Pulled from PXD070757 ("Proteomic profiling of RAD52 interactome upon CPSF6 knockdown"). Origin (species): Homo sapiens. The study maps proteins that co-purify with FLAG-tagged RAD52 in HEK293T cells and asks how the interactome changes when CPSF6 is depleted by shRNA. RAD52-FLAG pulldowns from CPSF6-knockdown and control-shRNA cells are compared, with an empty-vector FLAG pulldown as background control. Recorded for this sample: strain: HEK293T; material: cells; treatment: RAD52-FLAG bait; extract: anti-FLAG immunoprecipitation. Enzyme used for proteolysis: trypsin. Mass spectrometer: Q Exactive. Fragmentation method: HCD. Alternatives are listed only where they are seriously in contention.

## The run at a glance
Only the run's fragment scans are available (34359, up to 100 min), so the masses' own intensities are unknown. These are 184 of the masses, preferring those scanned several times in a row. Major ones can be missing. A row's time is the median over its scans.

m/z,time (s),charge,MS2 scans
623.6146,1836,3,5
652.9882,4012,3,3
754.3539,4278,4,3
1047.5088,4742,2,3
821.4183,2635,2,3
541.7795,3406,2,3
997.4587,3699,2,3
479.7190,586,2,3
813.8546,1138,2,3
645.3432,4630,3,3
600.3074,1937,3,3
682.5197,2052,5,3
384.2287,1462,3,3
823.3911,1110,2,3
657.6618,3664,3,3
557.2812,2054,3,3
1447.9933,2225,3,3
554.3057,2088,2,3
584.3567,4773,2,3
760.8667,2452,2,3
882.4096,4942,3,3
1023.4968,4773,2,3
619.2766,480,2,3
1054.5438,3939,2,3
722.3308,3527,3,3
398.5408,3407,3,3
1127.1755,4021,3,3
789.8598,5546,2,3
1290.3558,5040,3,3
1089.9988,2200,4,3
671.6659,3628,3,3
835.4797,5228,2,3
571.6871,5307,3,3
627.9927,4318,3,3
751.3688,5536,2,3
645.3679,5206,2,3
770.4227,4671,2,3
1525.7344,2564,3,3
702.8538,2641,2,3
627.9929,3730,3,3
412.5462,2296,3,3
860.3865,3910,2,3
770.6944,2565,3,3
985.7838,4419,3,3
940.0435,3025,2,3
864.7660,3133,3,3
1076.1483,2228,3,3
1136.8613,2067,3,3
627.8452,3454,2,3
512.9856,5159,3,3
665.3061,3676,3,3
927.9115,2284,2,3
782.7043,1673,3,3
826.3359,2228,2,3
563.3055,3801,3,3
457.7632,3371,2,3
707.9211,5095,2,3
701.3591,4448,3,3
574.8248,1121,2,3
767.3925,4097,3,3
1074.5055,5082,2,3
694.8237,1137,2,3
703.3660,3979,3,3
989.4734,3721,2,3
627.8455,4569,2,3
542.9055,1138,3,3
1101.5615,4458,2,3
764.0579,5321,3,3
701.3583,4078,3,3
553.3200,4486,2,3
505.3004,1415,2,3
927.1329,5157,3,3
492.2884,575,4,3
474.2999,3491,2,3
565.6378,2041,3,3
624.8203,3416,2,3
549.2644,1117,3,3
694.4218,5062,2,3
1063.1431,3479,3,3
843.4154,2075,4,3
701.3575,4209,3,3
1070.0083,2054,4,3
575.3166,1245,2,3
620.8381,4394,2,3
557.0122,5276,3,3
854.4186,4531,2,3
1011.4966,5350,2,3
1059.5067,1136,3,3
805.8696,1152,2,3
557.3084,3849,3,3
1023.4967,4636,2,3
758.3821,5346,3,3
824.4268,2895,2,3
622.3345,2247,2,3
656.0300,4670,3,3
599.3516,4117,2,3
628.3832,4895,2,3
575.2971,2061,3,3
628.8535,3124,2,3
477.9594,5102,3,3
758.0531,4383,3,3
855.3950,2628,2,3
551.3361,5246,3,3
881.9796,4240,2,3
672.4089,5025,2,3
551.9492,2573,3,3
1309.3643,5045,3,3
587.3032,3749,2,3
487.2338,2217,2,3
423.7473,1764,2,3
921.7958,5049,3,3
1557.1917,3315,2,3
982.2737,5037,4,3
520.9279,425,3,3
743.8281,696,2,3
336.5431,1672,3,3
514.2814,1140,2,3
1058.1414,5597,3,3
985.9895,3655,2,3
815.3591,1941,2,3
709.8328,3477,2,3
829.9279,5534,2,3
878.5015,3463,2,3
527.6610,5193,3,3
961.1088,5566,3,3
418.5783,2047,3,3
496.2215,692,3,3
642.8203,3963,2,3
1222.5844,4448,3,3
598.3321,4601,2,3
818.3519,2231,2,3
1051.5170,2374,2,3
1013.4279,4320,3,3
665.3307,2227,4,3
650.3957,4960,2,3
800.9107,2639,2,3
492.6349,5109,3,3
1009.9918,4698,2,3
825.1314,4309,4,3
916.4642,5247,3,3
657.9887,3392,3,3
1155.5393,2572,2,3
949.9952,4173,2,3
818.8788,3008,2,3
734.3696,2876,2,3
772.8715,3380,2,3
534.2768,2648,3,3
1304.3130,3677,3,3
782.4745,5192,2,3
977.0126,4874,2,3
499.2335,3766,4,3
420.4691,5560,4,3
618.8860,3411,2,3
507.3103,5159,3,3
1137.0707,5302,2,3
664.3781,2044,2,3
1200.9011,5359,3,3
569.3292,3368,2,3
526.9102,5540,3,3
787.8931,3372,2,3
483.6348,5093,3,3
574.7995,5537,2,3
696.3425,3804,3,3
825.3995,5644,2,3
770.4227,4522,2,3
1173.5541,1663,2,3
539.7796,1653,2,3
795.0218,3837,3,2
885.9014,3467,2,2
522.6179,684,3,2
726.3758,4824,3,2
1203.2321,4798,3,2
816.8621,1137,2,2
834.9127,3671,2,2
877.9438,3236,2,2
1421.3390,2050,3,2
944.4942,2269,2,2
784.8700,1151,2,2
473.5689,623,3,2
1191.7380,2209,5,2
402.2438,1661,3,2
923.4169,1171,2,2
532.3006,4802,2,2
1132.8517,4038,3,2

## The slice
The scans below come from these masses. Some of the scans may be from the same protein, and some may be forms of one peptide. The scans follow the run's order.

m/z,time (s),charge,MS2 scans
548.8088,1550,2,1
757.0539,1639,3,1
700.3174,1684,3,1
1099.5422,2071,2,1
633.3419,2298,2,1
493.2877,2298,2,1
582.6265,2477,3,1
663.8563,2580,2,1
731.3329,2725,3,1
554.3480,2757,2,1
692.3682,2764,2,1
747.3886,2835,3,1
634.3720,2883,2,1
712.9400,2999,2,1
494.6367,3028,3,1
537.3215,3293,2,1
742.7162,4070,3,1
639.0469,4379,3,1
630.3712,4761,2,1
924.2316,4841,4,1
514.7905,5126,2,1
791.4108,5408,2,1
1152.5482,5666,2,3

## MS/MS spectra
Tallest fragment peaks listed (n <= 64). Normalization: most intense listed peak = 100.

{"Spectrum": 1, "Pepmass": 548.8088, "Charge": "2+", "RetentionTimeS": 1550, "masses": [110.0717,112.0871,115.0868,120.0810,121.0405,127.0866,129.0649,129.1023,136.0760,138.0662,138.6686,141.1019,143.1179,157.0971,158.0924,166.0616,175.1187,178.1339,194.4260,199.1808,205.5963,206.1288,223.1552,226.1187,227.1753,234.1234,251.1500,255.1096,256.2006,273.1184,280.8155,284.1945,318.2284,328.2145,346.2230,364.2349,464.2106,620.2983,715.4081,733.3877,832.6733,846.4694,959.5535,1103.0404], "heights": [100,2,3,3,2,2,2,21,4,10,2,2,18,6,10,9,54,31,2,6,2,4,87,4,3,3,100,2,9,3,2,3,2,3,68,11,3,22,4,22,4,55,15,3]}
Ions assigned: 110.0717 is imm. H; 112.0871 is imm. R-NH3; 129.1023 is int(GV-CO); 157.0971 is int(GV); 158.0924 is y1-NH3; 175.1187 is y1; 199.1808 is int(LL-CO); 223.1552 is a2; 227.1753 is int(LL); 251.1500 is b2; 273.1184 is y2-NH3; 346.2230 is b3-H2O; 364.2349 is b3; 464.2106 is y4; 620.2983 is y6; 733.3877 is y7; 846.4694 is y8; 959.5535 is y9
Putative peptide: HLLIGVSSDR
Assignment confidence: 99%

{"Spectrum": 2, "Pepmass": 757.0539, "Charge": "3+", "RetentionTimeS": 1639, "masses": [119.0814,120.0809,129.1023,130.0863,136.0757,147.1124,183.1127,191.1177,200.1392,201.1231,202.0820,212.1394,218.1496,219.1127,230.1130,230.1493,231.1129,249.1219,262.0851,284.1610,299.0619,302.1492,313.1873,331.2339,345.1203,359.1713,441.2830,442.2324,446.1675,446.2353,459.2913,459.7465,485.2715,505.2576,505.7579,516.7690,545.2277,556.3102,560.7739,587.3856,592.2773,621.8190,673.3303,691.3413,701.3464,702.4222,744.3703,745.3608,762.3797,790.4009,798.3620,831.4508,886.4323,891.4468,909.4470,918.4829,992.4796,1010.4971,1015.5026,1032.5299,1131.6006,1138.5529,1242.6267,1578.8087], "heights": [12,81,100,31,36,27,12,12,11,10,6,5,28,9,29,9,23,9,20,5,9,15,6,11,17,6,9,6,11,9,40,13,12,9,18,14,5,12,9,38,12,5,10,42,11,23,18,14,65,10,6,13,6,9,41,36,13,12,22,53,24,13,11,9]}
Ions assigned: 120.0809 is imm. F; 129.1023 is y1-H2O; 130.0863 is y1-NH3; 147.1124 is y1; 191.1177 is int(AF-CO); 200.1392 is y2-H2O; 201.1231 is y2-NH3; 202.0820 is int(NS); 212.1394 is b2-H2O; 218.1496 is y2; 219.1127 is int(AF); 230.1130 is int(TQ); 230.1493 is b2; 231.1129 is int(FT-H2O); 249.1219 is int(FT); 262.0851 is int(TC[Carbamidomethyl]); 313.1873 is int(GALA); 331.2339 is y3; 459.2913 is y5; 459.7465 is y9++; 516.7690 is y10++; 560.7739 is b10-H2O++; 587.3856 is y6; 592.2773 is b5; 621.8190 is y12-NH3++; 673.3303 is b6-H2O; 691.3413 is b6; 744.3703 is b7-H2O; 762.3797 is b7; 831.4508 is y8; 909.4470 is b8; 918.4829 is y9; 992.4796 is b9-H2O; 1010.4971 is b9; 1015.5026 is y10-NH3; 1032.5299 is y10; 1131.6006 is y11; 1138.5529 is b10; 1242.6267 is y12-NH3; 1578.8087 is y15
Putative peptide: KTC[Carbamidomethyl]TTVAFTQVNSEDKGALAK
Assignment confidence: 99%

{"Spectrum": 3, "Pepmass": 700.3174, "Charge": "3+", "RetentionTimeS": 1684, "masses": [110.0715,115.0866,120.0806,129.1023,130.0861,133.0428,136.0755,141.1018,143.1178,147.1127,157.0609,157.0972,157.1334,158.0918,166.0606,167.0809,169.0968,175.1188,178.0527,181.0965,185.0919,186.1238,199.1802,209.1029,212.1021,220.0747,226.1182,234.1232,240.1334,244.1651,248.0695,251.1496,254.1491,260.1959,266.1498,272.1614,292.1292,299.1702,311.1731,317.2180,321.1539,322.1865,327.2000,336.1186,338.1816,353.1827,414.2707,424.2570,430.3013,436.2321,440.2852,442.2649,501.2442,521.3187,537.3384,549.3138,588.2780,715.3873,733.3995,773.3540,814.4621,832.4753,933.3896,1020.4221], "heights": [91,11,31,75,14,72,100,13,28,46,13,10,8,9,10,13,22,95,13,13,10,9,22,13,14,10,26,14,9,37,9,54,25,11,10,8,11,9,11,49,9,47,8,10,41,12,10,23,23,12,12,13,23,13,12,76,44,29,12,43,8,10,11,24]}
Ions assigned: 110.0715 is imm. H; 129.1023 is int(VG-CO); 133.0428 is imm. C(cam); 136.0755 is imm. Y; 141.1018 is int(AP-CO); 157.0972 is int(VG); 158.0918 is y1-NH3; 167.0809 is int(PS-H2O); 169.0968 is int(AP); 175.1188 is y1; 185.0919 is int(PS); 209.1029 is int(HA); 220.0747 is int(C[Carbamidomethyl]S-CO); 226.1182 is int(GAP); 248.0695 is int(C[Carbamidomethyl]S); 251.1496 is b2; 299.1702 is int(AVGA); 321.1539 is y2-NH3; 322.1865 is b3; 338.1816 is y2; 501.2442 is y3; 521.3187 is a6; 549.3138 is b6; 588.2780 is y4; 715.3873 is b8-H2O; 733.3995 is b8; 773.3540 is y6; 814.4621 is b9-H2O; 832.4753 is b9; 933.3896 is y7; 1020.4221 is y8
Putative peptide: IHAVGAPSVC[Carbamidomethyl]SSC[Carbamidomethyl]GQSYYR
Assignment confidence: 99%

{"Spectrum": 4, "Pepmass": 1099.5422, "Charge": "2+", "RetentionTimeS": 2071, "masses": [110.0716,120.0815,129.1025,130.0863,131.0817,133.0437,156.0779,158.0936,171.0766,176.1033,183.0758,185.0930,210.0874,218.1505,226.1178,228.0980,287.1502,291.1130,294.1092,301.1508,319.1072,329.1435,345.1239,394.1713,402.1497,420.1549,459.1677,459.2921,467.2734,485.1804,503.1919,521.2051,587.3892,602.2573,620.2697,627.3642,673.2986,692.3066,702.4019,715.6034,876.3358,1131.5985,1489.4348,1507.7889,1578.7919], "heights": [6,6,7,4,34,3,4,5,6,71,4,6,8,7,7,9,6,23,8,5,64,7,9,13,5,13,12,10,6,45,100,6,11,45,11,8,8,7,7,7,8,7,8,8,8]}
Against scan 2, the neutral mass is about 71.07 Da lighter. The peaks in common include that scan's y2, y5, y6, y11 and y15. Shifted by that mass: scan 2's b5 to 521.2051 (b4 here), b6 to 620.2697 (b5 here).
Ions assigned: 120.0815 is imm. F; 129.1025 is y1-H2O; 130.0863 is y1-NH3; 131.0817 is a1; 133.0437 is imm. C(cam); 218.1505 is y2; 291.1130 is a2; 301.1508 is int(VNS); 319.1072 is b2; 402.1497 is b3-H2O; 420.1549 is b3; 459.2921 is y5; 503.1919 is b4-H2O; 521.2051 is b4; 587.3892 is y6; 602.2573 is b5-H2O; 620.2697 is b5; 673.2986 is b6-H2O; 1131.5985 is y11; 1507.7889 is y14; 1578.7919 is y15
Putative peptide: [Carbamidomethyl]-TC[Carbamidomethyl]TTVAFTQVNSEDKGALAK
Assignment confidence: 85%

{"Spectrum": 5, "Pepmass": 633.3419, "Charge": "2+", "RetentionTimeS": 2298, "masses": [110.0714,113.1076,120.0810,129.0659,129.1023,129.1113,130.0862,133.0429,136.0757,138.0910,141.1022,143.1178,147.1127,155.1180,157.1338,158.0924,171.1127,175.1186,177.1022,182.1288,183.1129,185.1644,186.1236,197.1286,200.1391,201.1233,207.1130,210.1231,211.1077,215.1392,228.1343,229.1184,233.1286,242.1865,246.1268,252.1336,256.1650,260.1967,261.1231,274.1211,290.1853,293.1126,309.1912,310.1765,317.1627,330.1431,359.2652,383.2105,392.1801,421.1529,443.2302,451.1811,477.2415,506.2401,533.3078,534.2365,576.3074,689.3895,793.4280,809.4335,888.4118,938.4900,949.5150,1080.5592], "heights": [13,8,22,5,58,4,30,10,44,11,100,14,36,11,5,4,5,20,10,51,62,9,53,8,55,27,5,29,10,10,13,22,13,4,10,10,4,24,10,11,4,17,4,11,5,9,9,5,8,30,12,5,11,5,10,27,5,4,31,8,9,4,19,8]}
Ions assigned: 129.1023 is y1-H2O; 130.0862 is y1-NH3; 133.0429 is imm. C(cam); 136.0757 is imm. Y; 147.1127 is y1; 186.1236 is b1; 242.1865 is y2-H2O; 260.1967 is y2; 317.1627 is b2; 421.1529 is int(PYC[Carbamidomethyl]); 533.3078 is y4; 534.2365 is int(PYC[Carbamidomethyl]I); 793.4280 is y6; 949.5150 is y8; 1080.5592 is y9
Putative peptide: [Carbamidomethyl]-KMGVPYC[Carbamidomethyl]IIK
Assignment confidence: 65%
Runners-up: K[Carbamidomethyl]MGVPYC[Carbamidomethyl]IIK, probability 25%
Positional isomers that this scan does not fully resolve.

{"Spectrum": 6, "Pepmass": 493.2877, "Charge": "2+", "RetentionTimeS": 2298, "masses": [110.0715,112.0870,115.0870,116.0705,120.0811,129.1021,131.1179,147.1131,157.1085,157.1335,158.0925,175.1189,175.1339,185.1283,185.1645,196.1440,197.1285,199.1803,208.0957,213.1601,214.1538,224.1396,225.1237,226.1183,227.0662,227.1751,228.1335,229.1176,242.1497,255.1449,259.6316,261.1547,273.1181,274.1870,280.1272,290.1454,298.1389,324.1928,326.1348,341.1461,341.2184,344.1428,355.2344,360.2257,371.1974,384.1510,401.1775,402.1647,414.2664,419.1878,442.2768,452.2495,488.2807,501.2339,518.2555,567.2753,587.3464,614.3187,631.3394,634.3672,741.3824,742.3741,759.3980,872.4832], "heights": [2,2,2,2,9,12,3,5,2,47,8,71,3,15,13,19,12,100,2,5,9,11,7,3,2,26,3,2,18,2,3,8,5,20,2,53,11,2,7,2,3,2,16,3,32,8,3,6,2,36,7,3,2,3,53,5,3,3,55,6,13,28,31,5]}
Ions assigned: 112.0870 is imm. R-NH3; 157.1085 is y1-H2O; 158.0925 is y1-NH3; 175.1189 is y1; 185.1645 is int(LV-CO); 199.1803 is a2; 213.1601 is int(LV); 214.1538 is int(LQ-CO); 227.1751 is b2; 229.1176 is int(VE); 242.1497 is int(LQ); 259.6316 is y4++; 273.1181 is y2-NH3; 290.1454 is y2; 326.1348 is int(VED-H2O); 341.2184 is int(QLV); 344.1428 is int(VED); 355.2344 is b3; 371.1974 is y6-H2O++; 401.1775 is y3-H2O; 402.1647 is y3-NH3; 419.1878 is y3; 501.2339 is y4-NH3; 518.2555 is y4; 614.3187 is y5-NH3; 631.3394 is y5; 741.3824 is y6-H2O; 742.3741 is y6-NH3; 759.3980 is y6; 872.4832 is y7
Putative peptide: LLQLVEDR
Assignment confidence: 99%

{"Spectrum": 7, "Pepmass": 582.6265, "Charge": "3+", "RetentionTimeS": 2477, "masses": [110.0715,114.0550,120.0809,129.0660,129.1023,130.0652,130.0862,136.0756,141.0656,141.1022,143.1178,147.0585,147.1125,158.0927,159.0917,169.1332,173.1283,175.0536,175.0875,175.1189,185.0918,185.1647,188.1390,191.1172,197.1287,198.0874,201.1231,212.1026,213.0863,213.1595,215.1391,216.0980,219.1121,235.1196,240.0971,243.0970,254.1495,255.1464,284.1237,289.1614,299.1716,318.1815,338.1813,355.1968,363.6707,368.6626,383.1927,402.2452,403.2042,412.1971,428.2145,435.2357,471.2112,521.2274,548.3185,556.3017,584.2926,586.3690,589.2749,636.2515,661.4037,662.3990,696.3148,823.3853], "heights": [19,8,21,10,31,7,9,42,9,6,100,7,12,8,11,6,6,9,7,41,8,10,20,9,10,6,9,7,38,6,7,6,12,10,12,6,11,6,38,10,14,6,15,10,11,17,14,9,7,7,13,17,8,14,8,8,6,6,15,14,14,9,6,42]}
Ions assigned: 110.0715 is imm. H; 143.1178 is a1; 158.0927 is y1-NH3; 175.1189 is y1; 255.1464 is y2-NH3; 284.1237 is int(PDA); 299.1716 is b2; 363.6707 is y6++; 383.1927 is int(PDAV); 412.1971 is y7++; 428.2145 is b3; 589.2749 is y5; 823.3853 is y7
Putative peptide: [Carbamidomethyl]-LQELPDAVPHGEMPR
Assignment confidence: 75%

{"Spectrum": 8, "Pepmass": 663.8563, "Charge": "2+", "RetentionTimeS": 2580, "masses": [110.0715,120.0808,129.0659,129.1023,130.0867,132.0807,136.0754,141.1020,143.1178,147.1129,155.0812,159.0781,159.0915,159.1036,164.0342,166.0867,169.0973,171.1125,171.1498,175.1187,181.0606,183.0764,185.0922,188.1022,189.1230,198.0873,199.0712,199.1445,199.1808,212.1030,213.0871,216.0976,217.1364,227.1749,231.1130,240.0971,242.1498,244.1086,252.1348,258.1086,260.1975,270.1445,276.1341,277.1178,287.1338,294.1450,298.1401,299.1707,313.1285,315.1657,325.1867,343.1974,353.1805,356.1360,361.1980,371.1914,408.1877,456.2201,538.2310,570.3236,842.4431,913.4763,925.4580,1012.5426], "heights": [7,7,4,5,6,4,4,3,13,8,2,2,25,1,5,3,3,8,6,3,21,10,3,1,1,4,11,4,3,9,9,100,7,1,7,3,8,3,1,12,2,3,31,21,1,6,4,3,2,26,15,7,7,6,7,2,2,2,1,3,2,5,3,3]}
Ions assigned: 120.0808 is imm. F; 129.1023 is y1-H2O; 130.0867 is y1-NH3; 136.0754 is imm. Y; 147.1129 is y1; 188.1022 is a2; 198.0873 is b2-H2O; 199.0712 is b2-NH3; 216.0976 is b2; 260.1975 is y2; 298.1401 is b3-NH3; 315.1657 is b3; 570.3236 is y4; 842.4431 is y7; 913.4763 is y8; 1012.5426 is y9
Putative peptide: SQVVAGTNYFIK
Assignment confidence: 99%

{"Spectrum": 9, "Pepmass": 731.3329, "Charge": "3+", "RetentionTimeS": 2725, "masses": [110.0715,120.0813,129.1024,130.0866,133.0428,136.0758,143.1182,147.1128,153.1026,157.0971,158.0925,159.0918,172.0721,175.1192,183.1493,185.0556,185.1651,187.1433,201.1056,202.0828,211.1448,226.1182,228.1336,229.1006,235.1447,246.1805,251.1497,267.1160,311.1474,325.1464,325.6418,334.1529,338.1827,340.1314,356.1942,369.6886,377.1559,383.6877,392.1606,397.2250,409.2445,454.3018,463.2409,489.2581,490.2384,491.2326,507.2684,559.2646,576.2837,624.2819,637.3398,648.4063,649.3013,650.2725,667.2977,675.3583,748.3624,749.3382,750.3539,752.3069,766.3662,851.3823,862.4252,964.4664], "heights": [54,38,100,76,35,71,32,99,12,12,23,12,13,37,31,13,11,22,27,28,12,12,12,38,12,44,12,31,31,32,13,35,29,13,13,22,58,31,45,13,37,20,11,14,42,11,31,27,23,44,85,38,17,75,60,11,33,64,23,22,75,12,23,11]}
Ions assigned: 110.0715 is imm. H; 129.1024 is y1-H2O; 130.0866 is y1-NH3; 133.0428 is imm. C(cam); 136.0758 is imm. Y; 147.1128 is y1; 201.1056 is int(PM-CO); 202.0828 is int(SN); 229.1006 is int(PM); 246.1805 is y2; 325.1464 is b5-H2O++; 325.6418 is b5-NH3++; 334.1529 is b5++; 377.1559 is b3-NH3; 383.6877 is b6++; 392.1606 is int(PMY); 409.2445 is y3; 489.2581 is b4-H2O; 490.2384 is b4-NH3; 491.2326 is int(PMYV); 507.2684 is b4; 576.2837 is b10++; 637.3398 is y5; 650.2725 is b5-NH3; 667.2977 is b5; 748.3624 is b6-H2O; 749.3382 is b6-NH3; 766.3662 is b6; 862.4252 is b7-NH3
Putative peptide: QAH[Carbamidomethyl]LC[Carbamidomethyl]VLASNC[Carbamidomethyl]DEPMYVK
Assignment confidence: 25%
Runners-up: [Carbamidomethyl]-QAHLC[Carbamidomethyl]VLASNC[Carbamidomethyl]DEPMYVK, probability 10%
Positional isomers that this scan does not fully resolve.

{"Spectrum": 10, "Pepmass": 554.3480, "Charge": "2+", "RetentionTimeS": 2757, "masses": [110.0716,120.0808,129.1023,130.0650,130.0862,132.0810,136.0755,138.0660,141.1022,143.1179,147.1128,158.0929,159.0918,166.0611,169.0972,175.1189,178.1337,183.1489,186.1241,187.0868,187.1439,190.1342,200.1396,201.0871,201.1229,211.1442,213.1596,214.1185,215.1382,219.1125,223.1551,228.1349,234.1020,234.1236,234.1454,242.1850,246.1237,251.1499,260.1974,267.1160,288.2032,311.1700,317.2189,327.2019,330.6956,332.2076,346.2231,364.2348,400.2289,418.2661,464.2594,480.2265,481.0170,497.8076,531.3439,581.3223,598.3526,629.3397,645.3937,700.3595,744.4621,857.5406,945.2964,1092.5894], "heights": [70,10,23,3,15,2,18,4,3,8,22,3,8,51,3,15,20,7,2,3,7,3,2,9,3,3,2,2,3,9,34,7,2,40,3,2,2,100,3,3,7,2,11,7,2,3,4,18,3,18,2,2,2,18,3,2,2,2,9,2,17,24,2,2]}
Ions assigned: 110.0716 is imm. H; 129.1023 is y1-H2O; 130.0862 is y1-NH3; 147.1128 is y1; 186.1241 is int(VN-CO); 187.1439 is int(LT-CO); 200.1396 is int(NL-CO); 213.1596 is int(LV); 214.1185 is int(VN); 215.1382 is int(LT); 223.1551 is a2; 228.1349 is int(NL); 242.1850 is y2-H2O; 251.1499 is b2; 260.1974 is y2; 317.2189 is y3; 327.2019 is int(LVN); 346.2231 is b3-H2O; 364.2348 is b3; 418.2661 is y4; 464.2594 is int(HLVN); 497.8076 is y9++; 645.3937 is y6; 744.4621 is y7; 857.5406 is y8
Putative peptide: IHLVNLTGLK
Assignment confidence: 99%

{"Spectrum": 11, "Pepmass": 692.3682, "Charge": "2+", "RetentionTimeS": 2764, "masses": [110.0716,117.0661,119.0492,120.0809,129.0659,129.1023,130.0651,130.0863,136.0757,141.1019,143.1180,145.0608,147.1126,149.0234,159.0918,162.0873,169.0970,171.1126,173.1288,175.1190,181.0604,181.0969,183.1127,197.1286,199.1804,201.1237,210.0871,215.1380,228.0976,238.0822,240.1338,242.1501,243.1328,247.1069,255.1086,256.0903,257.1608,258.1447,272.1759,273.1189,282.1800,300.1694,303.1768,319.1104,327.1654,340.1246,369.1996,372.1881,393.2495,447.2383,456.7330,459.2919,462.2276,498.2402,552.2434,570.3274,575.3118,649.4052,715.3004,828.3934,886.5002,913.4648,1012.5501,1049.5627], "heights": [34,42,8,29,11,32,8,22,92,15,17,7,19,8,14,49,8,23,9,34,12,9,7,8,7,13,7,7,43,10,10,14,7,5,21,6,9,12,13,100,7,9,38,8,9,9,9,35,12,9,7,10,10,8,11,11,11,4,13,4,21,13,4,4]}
Relative to scan 8, the neutral mass is about 57.02 Da heavier. Shared peaks include scan 8's y1, y4 and y9. Shifted by that mass: that scan's b2 to 273.1189, b3 to 372.1881.
Ions assigned: 117.0661 is a1; 120.0809 is imm. F; 129.1023 is y1-H2O; 130.0863 is y1-NH3; 136.0757 is imm. Y; 145.0608 is b1; 147.1126 is y1; 255.1086 is b2-H2O; 256.0903 is b2-NH3; 273.1189 is b2; 372.1881 is b3; 570.3274 is y4; 1012.5501 is y9
Putative peptide: [Carbamidomethyl]-SQVVAGTNYFIK
Assignment confidence: 85%

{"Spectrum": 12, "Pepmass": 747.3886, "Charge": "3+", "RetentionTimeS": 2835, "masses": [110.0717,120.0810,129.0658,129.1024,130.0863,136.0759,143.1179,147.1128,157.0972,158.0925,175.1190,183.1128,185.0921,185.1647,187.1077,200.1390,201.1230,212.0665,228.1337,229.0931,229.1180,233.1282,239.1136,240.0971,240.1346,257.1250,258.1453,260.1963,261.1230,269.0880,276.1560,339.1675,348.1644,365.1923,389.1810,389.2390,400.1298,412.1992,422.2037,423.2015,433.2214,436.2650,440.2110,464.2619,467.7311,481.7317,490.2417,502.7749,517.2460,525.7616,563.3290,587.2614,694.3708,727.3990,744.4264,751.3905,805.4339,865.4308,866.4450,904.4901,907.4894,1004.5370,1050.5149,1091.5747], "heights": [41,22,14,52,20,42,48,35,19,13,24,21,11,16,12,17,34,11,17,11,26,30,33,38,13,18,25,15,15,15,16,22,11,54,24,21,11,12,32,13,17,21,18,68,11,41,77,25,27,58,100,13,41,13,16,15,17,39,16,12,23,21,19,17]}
Ions assigned: 110.0717 is imm. H; 129.1024 is y1-H2O; 130.0863 is y1-NH3; 136.0759 is imm. Y; 143.1179 is a1; 147.1128 is y1; 157.0972 is int(SP-CO); 185.0921 is int(SP); 187.1077 is int(VS); 200.1390 is a2; 228.1337 is b2; 229.0931 is int(NN); 233.1282 is int(PY-CO); 257.1250 is int(QQ); 258.1453 is y2-H2O; 261.1230 is int(PY); 276.1560 is y2; 365.1923 is b3; 389.1810 is int(PYQ); 389.2390 is y3; 433.2214 is b8++; 436.2650 is a4; 464.2619 is b4; 481.7317 is b9-NH3++; 490.2417 is b9++; 502.7749 is y8++; 517.2460 is b10-NH3++; 525.7616 is b10++; 563.3290 is b5; 694.3708 is b6; 727.3990 is y6-NH3; 744.4264 is y6; 751.3905 is b7; 865.4308 is b8; 907.4894 is y7; 1004.5370 is y8; 1050.5149 is b10; 1091.5747 is y9
Putative peptide: [Carbamidomethyl]-LGHVVMGNNAVSPYQQVIEK
Assignment confidence: 75%

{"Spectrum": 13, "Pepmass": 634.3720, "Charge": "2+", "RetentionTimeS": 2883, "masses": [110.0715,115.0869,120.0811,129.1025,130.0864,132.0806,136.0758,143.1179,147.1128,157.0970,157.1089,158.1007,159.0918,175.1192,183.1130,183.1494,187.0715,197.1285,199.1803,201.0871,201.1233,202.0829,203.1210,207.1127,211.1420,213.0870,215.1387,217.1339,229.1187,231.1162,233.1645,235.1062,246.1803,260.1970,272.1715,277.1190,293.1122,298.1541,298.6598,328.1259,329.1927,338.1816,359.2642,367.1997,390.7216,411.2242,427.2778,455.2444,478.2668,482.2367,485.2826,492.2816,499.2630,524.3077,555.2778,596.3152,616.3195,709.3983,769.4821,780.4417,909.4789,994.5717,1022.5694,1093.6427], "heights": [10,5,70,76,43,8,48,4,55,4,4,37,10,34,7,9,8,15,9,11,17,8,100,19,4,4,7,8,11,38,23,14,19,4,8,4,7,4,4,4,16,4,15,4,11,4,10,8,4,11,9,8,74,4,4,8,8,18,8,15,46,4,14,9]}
Ions assigned: 129.1025 is y1-H2O; 130.0864 is y1-NH3; 147.1128 is y1; 246.1803 is y2; 298.6598 is b5++; 359.2642 is y3; 390.7216 is b7++; 411.2242 is int(PLAE); 455.2444 is b8++; 482.2367 is b4-NH3; 499.2630 is b4; 524.3077 is int(PLAEL); 596.3152 is b5; 709.3983 is b6; 769.4821 is y7; 780.4417 is b7; 909.4789 is b8; 994.5717 is a9; 1022.5694 is b9
Putative peptide: RVQDPLAELVK
Assignment confidence: 99%

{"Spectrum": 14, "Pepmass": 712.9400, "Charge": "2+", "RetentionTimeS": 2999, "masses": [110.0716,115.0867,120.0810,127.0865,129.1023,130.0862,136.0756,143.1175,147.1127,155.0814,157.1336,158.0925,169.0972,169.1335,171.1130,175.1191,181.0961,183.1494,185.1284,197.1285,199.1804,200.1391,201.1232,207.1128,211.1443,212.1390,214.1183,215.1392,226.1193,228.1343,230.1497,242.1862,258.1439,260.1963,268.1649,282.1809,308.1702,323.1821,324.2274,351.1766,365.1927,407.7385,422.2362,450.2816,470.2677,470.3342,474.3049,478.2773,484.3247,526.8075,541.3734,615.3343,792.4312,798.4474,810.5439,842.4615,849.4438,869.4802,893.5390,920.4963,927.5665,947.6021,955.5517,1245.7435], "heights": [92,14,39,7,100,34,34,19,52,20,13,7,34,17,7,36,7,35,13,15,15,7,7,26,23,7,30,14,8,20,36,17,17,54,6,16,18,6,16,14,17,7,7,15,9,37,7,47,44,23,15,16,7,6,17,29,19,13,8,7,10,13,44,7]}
Ions assigned: 110.0716 is imm. H; 129.1023 is y1-H2O; 130.0862 is y1-NH3; 143.1175 is a2; 147.1127 is y1; 171.1130 is b2; 200.1391 is a3; 228.1343 is b3; 242.1862 is y2-H2O; 260.1963 is y2; 308.1702 is int(GIH); 324.2274 is int(LLP); 365.1927 is b8++; 450.2816 is a5; 470.3342 is y4; 474.3049 is y9++; 478.2773 is b5; 526.8075 is b11++; 615.3343 is b6; 810.5439 is y8; 842.4615 is b9; 947.6021 is y9; 955.5517 is b10
Putative peptide: GIGIHHGGLLPILK
Assignment confidence: 99%

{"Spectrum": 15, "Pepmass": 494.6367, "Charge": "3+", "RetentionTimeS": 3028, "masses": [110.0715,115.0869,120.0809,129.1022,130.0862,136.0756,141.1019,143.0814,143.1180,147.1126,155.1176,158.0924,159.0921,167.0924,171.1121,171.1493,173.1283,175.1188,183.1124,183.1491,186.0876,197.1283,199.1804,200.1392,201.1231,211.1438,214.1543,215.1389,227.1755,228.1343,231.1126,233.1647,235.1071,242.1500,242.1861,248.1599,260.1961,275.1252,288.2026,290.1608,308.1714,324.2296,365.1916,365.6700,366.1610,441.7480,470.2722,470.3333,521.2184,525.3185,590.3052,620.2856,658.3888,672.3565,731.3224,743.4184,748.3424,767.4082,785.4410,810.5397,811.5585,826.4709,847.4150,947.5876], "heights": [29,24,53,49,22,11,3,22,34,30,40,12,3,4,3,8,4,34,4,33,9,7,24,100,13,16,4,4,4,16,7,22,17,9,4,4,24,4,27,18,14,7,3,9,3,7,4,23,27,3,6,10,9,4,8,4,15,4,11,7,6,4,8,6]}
Ions assigned: no ion series assigned
Putative peptide: unidentified

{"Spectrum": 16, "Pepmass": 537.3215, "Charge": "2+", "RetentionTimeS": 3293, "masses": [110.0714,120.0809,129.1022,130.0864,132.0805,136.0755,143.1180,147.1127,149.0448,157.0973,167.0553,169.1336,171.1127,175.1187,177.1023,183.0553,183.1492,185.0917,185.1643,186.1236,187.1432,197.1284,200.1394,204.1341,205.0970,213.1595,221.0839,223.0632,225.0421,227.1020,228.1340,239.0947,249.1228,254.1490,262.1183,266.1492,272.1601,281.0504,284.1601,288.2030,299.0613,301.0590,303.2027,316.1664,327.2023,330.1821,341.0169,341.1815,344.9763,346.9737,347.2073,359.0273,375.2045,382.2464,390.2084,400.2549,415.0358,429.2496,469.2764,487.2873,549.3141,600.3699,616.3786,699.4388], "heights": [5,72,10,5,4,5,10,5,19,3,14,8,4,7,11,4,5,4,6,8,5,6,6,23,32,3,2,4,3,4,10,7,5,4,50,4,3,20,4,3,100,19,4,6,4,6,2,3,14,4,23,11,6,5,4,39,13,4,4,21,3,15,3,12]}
Ions assigned: 120.0809 is imm. F; 129.1022 is y1-H2O; 130.0864 is y1-NH3; 143.1180 is int(GL-CO); 147.1127 is y1; 157.0973 is int(VG); 169.1336 is int(PV-CO); 171.1127 is int(GL); 177.1023 is a2; 185.0917 is int(SP); 185.1643 is int(LV-CO); 186.1236 is y2-H2O; 197.1284 is int(PV); 204.1341 is y2; 205.0970 is b2; 213.1595 is int(LV); 228.1340 is int(GGL); 254.1490 is int(PVG); 262.1183 is b3; 266.1492 is int(SPV-H2O); 284.1601 is int(SPV); 303.2027 is y3; 327.2023 is int(GGLV); 341.1815 is int(SPVG); 347.2073 is a4; 375.2045 is b4; 382.2464 is y4-H2O; 400.2549 is y4; 469.2764 is y5-H2O; 487.2873 is y5; 600.3699 is y6; 699.4388 is y7
Putative peptide: FGGLVLSPVGK
Assignment confidence: 99%

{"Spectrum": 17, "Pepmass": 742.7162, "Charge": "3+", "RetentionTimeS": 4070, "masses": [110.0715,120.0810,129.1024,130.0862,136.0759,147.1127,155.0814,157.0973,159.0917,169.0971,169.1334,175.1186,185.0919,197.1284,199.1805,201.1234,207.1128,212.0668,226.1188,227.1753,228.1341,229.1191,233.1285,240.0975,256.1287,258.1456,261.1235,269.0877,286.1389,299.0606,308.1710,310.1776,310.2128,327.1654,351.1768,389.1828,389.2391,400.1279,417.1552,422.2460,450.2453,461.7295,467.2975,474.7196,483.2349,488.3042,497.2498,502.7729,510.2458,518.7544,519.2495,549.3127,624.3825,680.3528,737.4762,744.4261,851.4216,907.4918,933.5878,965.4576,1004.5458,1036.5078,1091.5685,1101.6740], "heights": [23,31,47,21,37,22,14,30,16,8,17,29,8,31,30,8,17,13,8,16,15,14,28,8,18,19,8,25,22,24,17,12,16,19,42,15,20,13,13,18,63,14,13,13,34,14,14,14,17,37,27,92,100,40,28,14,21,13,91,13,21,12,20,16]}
Ions assigned: 110.0715 is imm. H; 129.1024 is a1; 130.0862 is y1-NH3; 136.0759 is imm. Y; 147.1127 is y1; 157.0973 is b1; 185.0919 is int(SP); 228.1341 is int(QV); 233.1285 is int(PY-CO); 258.1456 is y2-H2O; 261.1235 is int(PY); 351.1768 is b3; 389.1828 is int(PYQ); 389.2391 is y3; 417.1552 is int(MGNN); 450.2453 is b4; 474.7196 is b9-NH3++; 483.2349 is b9++; 488.3042 is y4; 502.7729 is y8++; 510.2458 is b10-NH3++; 518.7544 is b10++; 549.3127 is b5; 680.3528 is b6; 744.4261 is y6; 851.4216 is b8; 907.4918 is y7; 965.4576 is b9; 1004.5458 is y8; 1036.5078 is b10; 1091.5685 is y9
Putative peptide: [Carbamyl]-LGHVVMGNNAVSPYQQVIEK
Assignment confidence: 90%

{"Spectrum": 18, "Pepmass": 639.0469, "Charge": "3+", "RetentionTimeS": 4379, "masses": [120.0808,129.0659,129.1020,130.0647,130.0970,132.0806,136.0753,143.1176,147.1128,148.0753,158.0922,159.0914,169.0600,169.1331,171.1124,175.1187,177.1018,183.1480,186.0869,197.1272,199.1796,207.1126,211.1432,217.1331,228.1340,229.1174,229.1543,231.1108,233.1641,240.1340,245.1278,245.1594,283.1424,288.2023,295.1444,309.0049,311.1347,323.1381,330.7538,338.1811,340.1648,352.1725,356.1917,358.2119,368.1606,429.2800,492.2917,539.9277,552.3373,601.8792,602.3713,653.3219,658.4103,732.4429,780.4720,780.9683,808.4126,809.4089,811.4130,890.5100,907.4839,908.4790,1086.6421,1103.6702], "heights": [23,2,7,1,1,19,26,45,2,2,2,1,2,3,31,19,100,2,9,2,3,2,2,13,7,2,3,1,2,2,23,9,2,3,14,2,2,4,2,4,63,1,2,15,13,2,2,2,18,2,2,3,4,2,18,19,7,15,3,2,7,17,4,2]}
Ions assigned: 120.0808 is imm. F; 143.1176 is a2; 158.0922 is y1-NH3; 171.1124 is b2; 175.1187 is y1; 228.1340 is b3; 283.1424 is int(GQP); 338.1811 is b4-H2O; 356.1917 is b4; 358.2119 is int(PFL); 552.3373 is y10++; 601.8792 is y11++; 658.4103 is y12++; 780.4720 is y14++; 780.9683 is y14++ isotope; 890.5100 is y8-NH3; 1086.6421 is y10-NH3; 1103.6702 is y10
Putative peptide: GLGQPFLVPVPARPPLTR
Assignment confidence: 90%

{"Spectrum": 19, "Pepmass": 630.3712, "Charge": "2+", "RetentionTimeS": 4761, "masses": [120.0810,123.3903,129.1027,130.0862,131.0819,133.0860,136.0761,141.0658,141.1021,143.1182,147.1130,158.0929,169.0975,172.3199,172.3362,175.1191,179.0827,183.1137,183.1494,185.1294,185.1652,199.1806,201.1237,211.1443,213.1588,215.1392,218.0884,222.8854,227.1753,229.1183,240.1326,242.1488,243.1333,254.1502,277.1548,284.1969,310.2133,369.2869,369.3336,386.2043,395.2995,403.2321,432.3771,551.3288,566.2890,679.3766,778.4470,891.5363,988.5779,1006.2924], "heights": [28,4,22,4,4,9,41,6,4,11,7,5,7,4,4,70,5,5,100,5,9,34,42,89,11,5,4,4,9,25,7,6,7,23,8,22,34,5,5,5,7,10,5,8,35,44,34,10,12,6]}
Ions assigned: 131.0819 is a2; 136.0761 is imm. Y; 141.0658 is b2-H2O; 158.0929 is y1-NH3; 175.1191 is y1; 254.1502 is b3-H2O; 310.2133 is int(PLV); 386.2043 is y3-NH3; 403.2321 is y3; 551.3288 is y9++; 566.2890 is y4; 679.3766 is y5; 778.4470 is y6; 891.5363 is y7; 988.5779 is y8
Putative peptide: ASLPLVLYIDR
Assignment confidence: 99%

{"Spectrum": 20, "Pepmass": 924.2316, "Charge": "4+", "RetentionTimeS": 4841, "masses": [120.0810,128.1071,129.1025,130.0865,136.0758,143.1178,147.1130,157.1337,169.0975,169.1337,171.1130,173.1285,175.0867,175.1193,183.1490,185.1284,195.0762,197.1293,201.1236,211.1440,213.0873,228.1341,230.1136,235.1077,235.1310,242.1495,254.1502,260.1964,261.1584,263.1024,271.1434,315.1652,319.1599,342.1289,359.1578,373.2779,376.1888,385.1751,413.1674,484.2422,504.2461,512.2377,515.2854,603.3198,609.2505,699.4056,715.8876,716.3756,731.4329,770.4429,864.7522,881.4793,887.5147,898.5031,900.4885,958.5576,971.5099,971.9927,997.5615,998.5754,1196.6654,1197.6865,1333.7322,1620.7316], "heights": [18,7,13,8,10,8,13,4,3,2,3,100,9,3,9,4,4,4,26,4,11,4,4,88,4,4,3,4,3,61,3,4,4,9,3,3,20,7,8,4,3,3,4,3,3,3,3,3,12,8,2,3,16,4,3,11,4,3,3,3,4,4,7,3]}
Ions assigned: no ion series assigned
Putative peptide: no confident match

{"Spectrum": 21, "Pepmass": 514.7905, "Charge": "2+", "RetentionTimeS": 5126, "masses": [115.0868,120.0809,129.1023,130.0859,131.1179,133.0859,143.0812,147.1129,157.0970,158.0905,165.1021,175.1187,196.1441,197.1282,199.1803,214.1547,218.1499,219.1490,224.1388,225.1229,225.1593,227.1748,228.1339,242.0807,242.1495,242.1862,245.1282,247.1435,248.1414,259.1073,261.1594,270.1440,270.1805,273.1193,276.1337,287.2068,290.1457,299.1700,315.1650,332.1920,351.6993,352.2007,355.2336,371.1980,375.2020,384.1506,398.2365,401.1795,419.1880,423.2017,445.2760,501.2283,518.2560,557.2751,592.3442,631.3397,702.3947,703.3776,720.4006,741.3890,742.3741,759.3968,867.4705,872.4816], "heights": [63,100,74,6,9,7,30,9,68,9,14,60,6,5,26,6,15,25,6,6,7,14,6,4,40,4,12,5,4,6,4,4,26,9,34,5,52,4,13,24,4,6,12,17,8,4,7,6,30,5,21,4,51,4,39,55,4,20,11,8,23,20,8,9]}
Against scan 6, the neutral mass is about 43.01 Da heavier. The peaks in common include scan 6's y1, y2, y3, y4, y5, y6 and y7. Moved by the same mass: that scan's b2 to 270.1805, b3 to 398.2365.
Ions assigned: 129.1023 is a1; 157.0970 is b1; 158.0905 is y1-NH3; 175.1187 is y1; 214.1547 is int(LQ-CO); 242.1495 is int(LQ); 242.1862 is a2; 270.1805 is b2; 273.1193 is y2-NH3; 290.1457 is y2; 355.2336 is int(LQL); 371.1980 is y6-H2O++; 398.2365 is b3; 401.1795 is y3-H2O; 419.1880 is y3; 501.2283 is y4-NH3; 518.2560 is y4; 631.3397 is y5; 741.3890 is y6-H2O; 742.3741 is y6-NH3; 759.3968 is y6; 872.4816 is y7
Putative peptide: [Carbamyl]-LLQLVEDR
Assignment confidence: 90%

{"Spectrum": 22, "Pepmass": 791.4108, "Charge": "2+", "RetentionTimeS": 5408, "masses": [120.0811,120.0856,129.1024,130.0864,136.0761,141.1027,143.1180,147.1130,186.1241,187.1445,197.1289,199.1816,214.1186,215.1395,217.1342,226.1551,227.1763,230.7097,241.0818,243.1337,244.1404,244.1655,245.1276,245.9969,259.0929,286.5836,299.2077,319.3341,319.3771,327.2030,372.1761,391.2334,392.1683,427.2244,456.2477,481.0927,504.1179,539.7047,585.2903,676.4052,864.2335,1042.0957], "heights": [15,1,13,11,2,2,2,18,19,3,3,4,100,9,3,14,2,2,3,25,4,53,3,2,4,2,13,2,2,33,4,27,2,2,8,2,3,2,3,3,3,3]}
Ions assigned: 120.0811 is imm. F; 129.1024 is y1-H2O; 130.0864 is y1-NH3; 147.1130 is y1; 186.1241 is a2; 187.1445 is int(TL-CO); 197.1289 is int(TL-H2O); 199.1816 is int(LL-CO); 214.1186 is b2; 215.1395 is int(TL); 217.1342 is int(FP-CO); 226.1551 is y2-H2O; 227.1763 is int(LL); 241.0818 is int(EE-H2O); 243.1337 is int(LE); 244.1655 is y2; 245.1276 is int(FP); 259.0929 is int(EE); 299.2077 is a3; 327.2030 is b3; 372.1761 is int(LEE); 391.2334 is y3; 456.2477 is b4; 585.2903 is b5; 676.4052 is y6
Putative peptide: [Carbamyl]-GLLEESSFATLFPK
Assignment confidence: 90%

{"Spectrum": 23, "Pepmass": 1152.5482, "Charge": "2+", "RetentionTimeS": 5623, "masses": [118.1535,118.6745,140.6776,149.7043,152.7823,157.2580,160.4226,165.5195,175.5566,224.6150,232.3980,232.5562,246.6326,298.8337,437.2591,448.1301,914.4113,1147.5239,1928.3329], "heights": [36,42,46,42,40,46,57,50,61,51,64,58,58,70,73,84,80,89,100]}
Ions assigned: 1147.5239 is y9
Putative peptide: TIQEVLEEQSEDEDREAKR
Assignment confidence: 60%

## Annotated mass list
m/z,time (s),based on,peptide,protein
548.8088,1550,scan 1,HLLIGVSSDR,ATP5F1C
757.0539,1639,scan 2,KTC[Carbamidomethyl]TTVAFTQVNSEDKGALAK,RPL7A
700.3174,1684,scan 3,IHAVGAPSVC[Carbamidomethyl]SSC[Carbamidomethyl]GQSYYR,ZNF787
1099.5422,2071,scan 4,[Carbamidomethyl]-TC[Carbamidomethyl]TTVAFTQVNSEDKGALAK,RPL7A
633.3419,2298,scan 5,[Carbamidomethyl]-KMGVPYC[Carbamidomethyl]IIK (site uncertain),RPL7A
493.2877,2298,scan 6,LLQLVEDR,DDX5
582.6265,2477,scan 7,[Carbamidomethyl]-LQELPDAVPHGEMPR (uncertain),"MCM5, if the peptide is right"
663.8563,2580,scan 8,SQVVAGTNYFIK,CSTB
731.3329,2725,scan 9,QAH[Carbamidomethyl]LC[Carbamidomethyl]VLASNC[Carbamidomethyl]DEPMYVK (only a guess),"RPS12, if the peptide is right"
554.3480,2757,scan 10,IHLVNLTGLK,POLRMT
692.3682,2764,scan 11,[Carbamidomethyl]-SQVVAGTNYFIK,CSTB
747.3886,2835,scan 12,[Carbamidomethyl]-LGHVVMGNNAVSPYQQVIEK (uncertain),"EIF3E, if the peptide is right"
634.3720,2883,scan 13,RVQDPLAELVK,SRBD1
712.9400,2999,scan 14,GIGIHHGGLLPILK,MTREX
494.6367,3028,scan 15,unknown,-
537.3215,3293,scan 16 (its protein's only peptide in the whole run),FGGLVLSPVGK,TSR3 (rests on one peptide)
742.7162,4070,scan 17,[Carbamyl]-LGHVVMGNNAVSPYQQVIEK,EIF3E
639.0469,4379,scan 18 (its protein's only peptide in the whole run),GLGQPFLVPVPARPPLTR,ADAT3 (rests on one peptide)
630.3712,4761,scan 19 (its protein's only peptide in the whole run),ASLPLVLYIDR,PRDM10 (rests on one peptide)
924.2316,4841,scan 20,unknown,-
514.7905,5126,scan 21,[Carbamyl]-LLQLVEDR,DDX5
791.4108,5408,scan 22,[Carbamyl]-GLLEESSFATLFPK,KRR1
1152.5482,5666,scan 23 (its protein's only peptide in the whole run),TIQEVLEEQSEDEDREAKR (uncertain),"LIG1, if the peptide is right (rests on one peptide)"

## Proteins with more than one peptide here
- Scans 2, 4 and 5: 3 peptides of Large ribosomal subunit protein eL8 (RPL7A, P62424). These scans cover residues 176-185 and 197-217 of its 266 residues.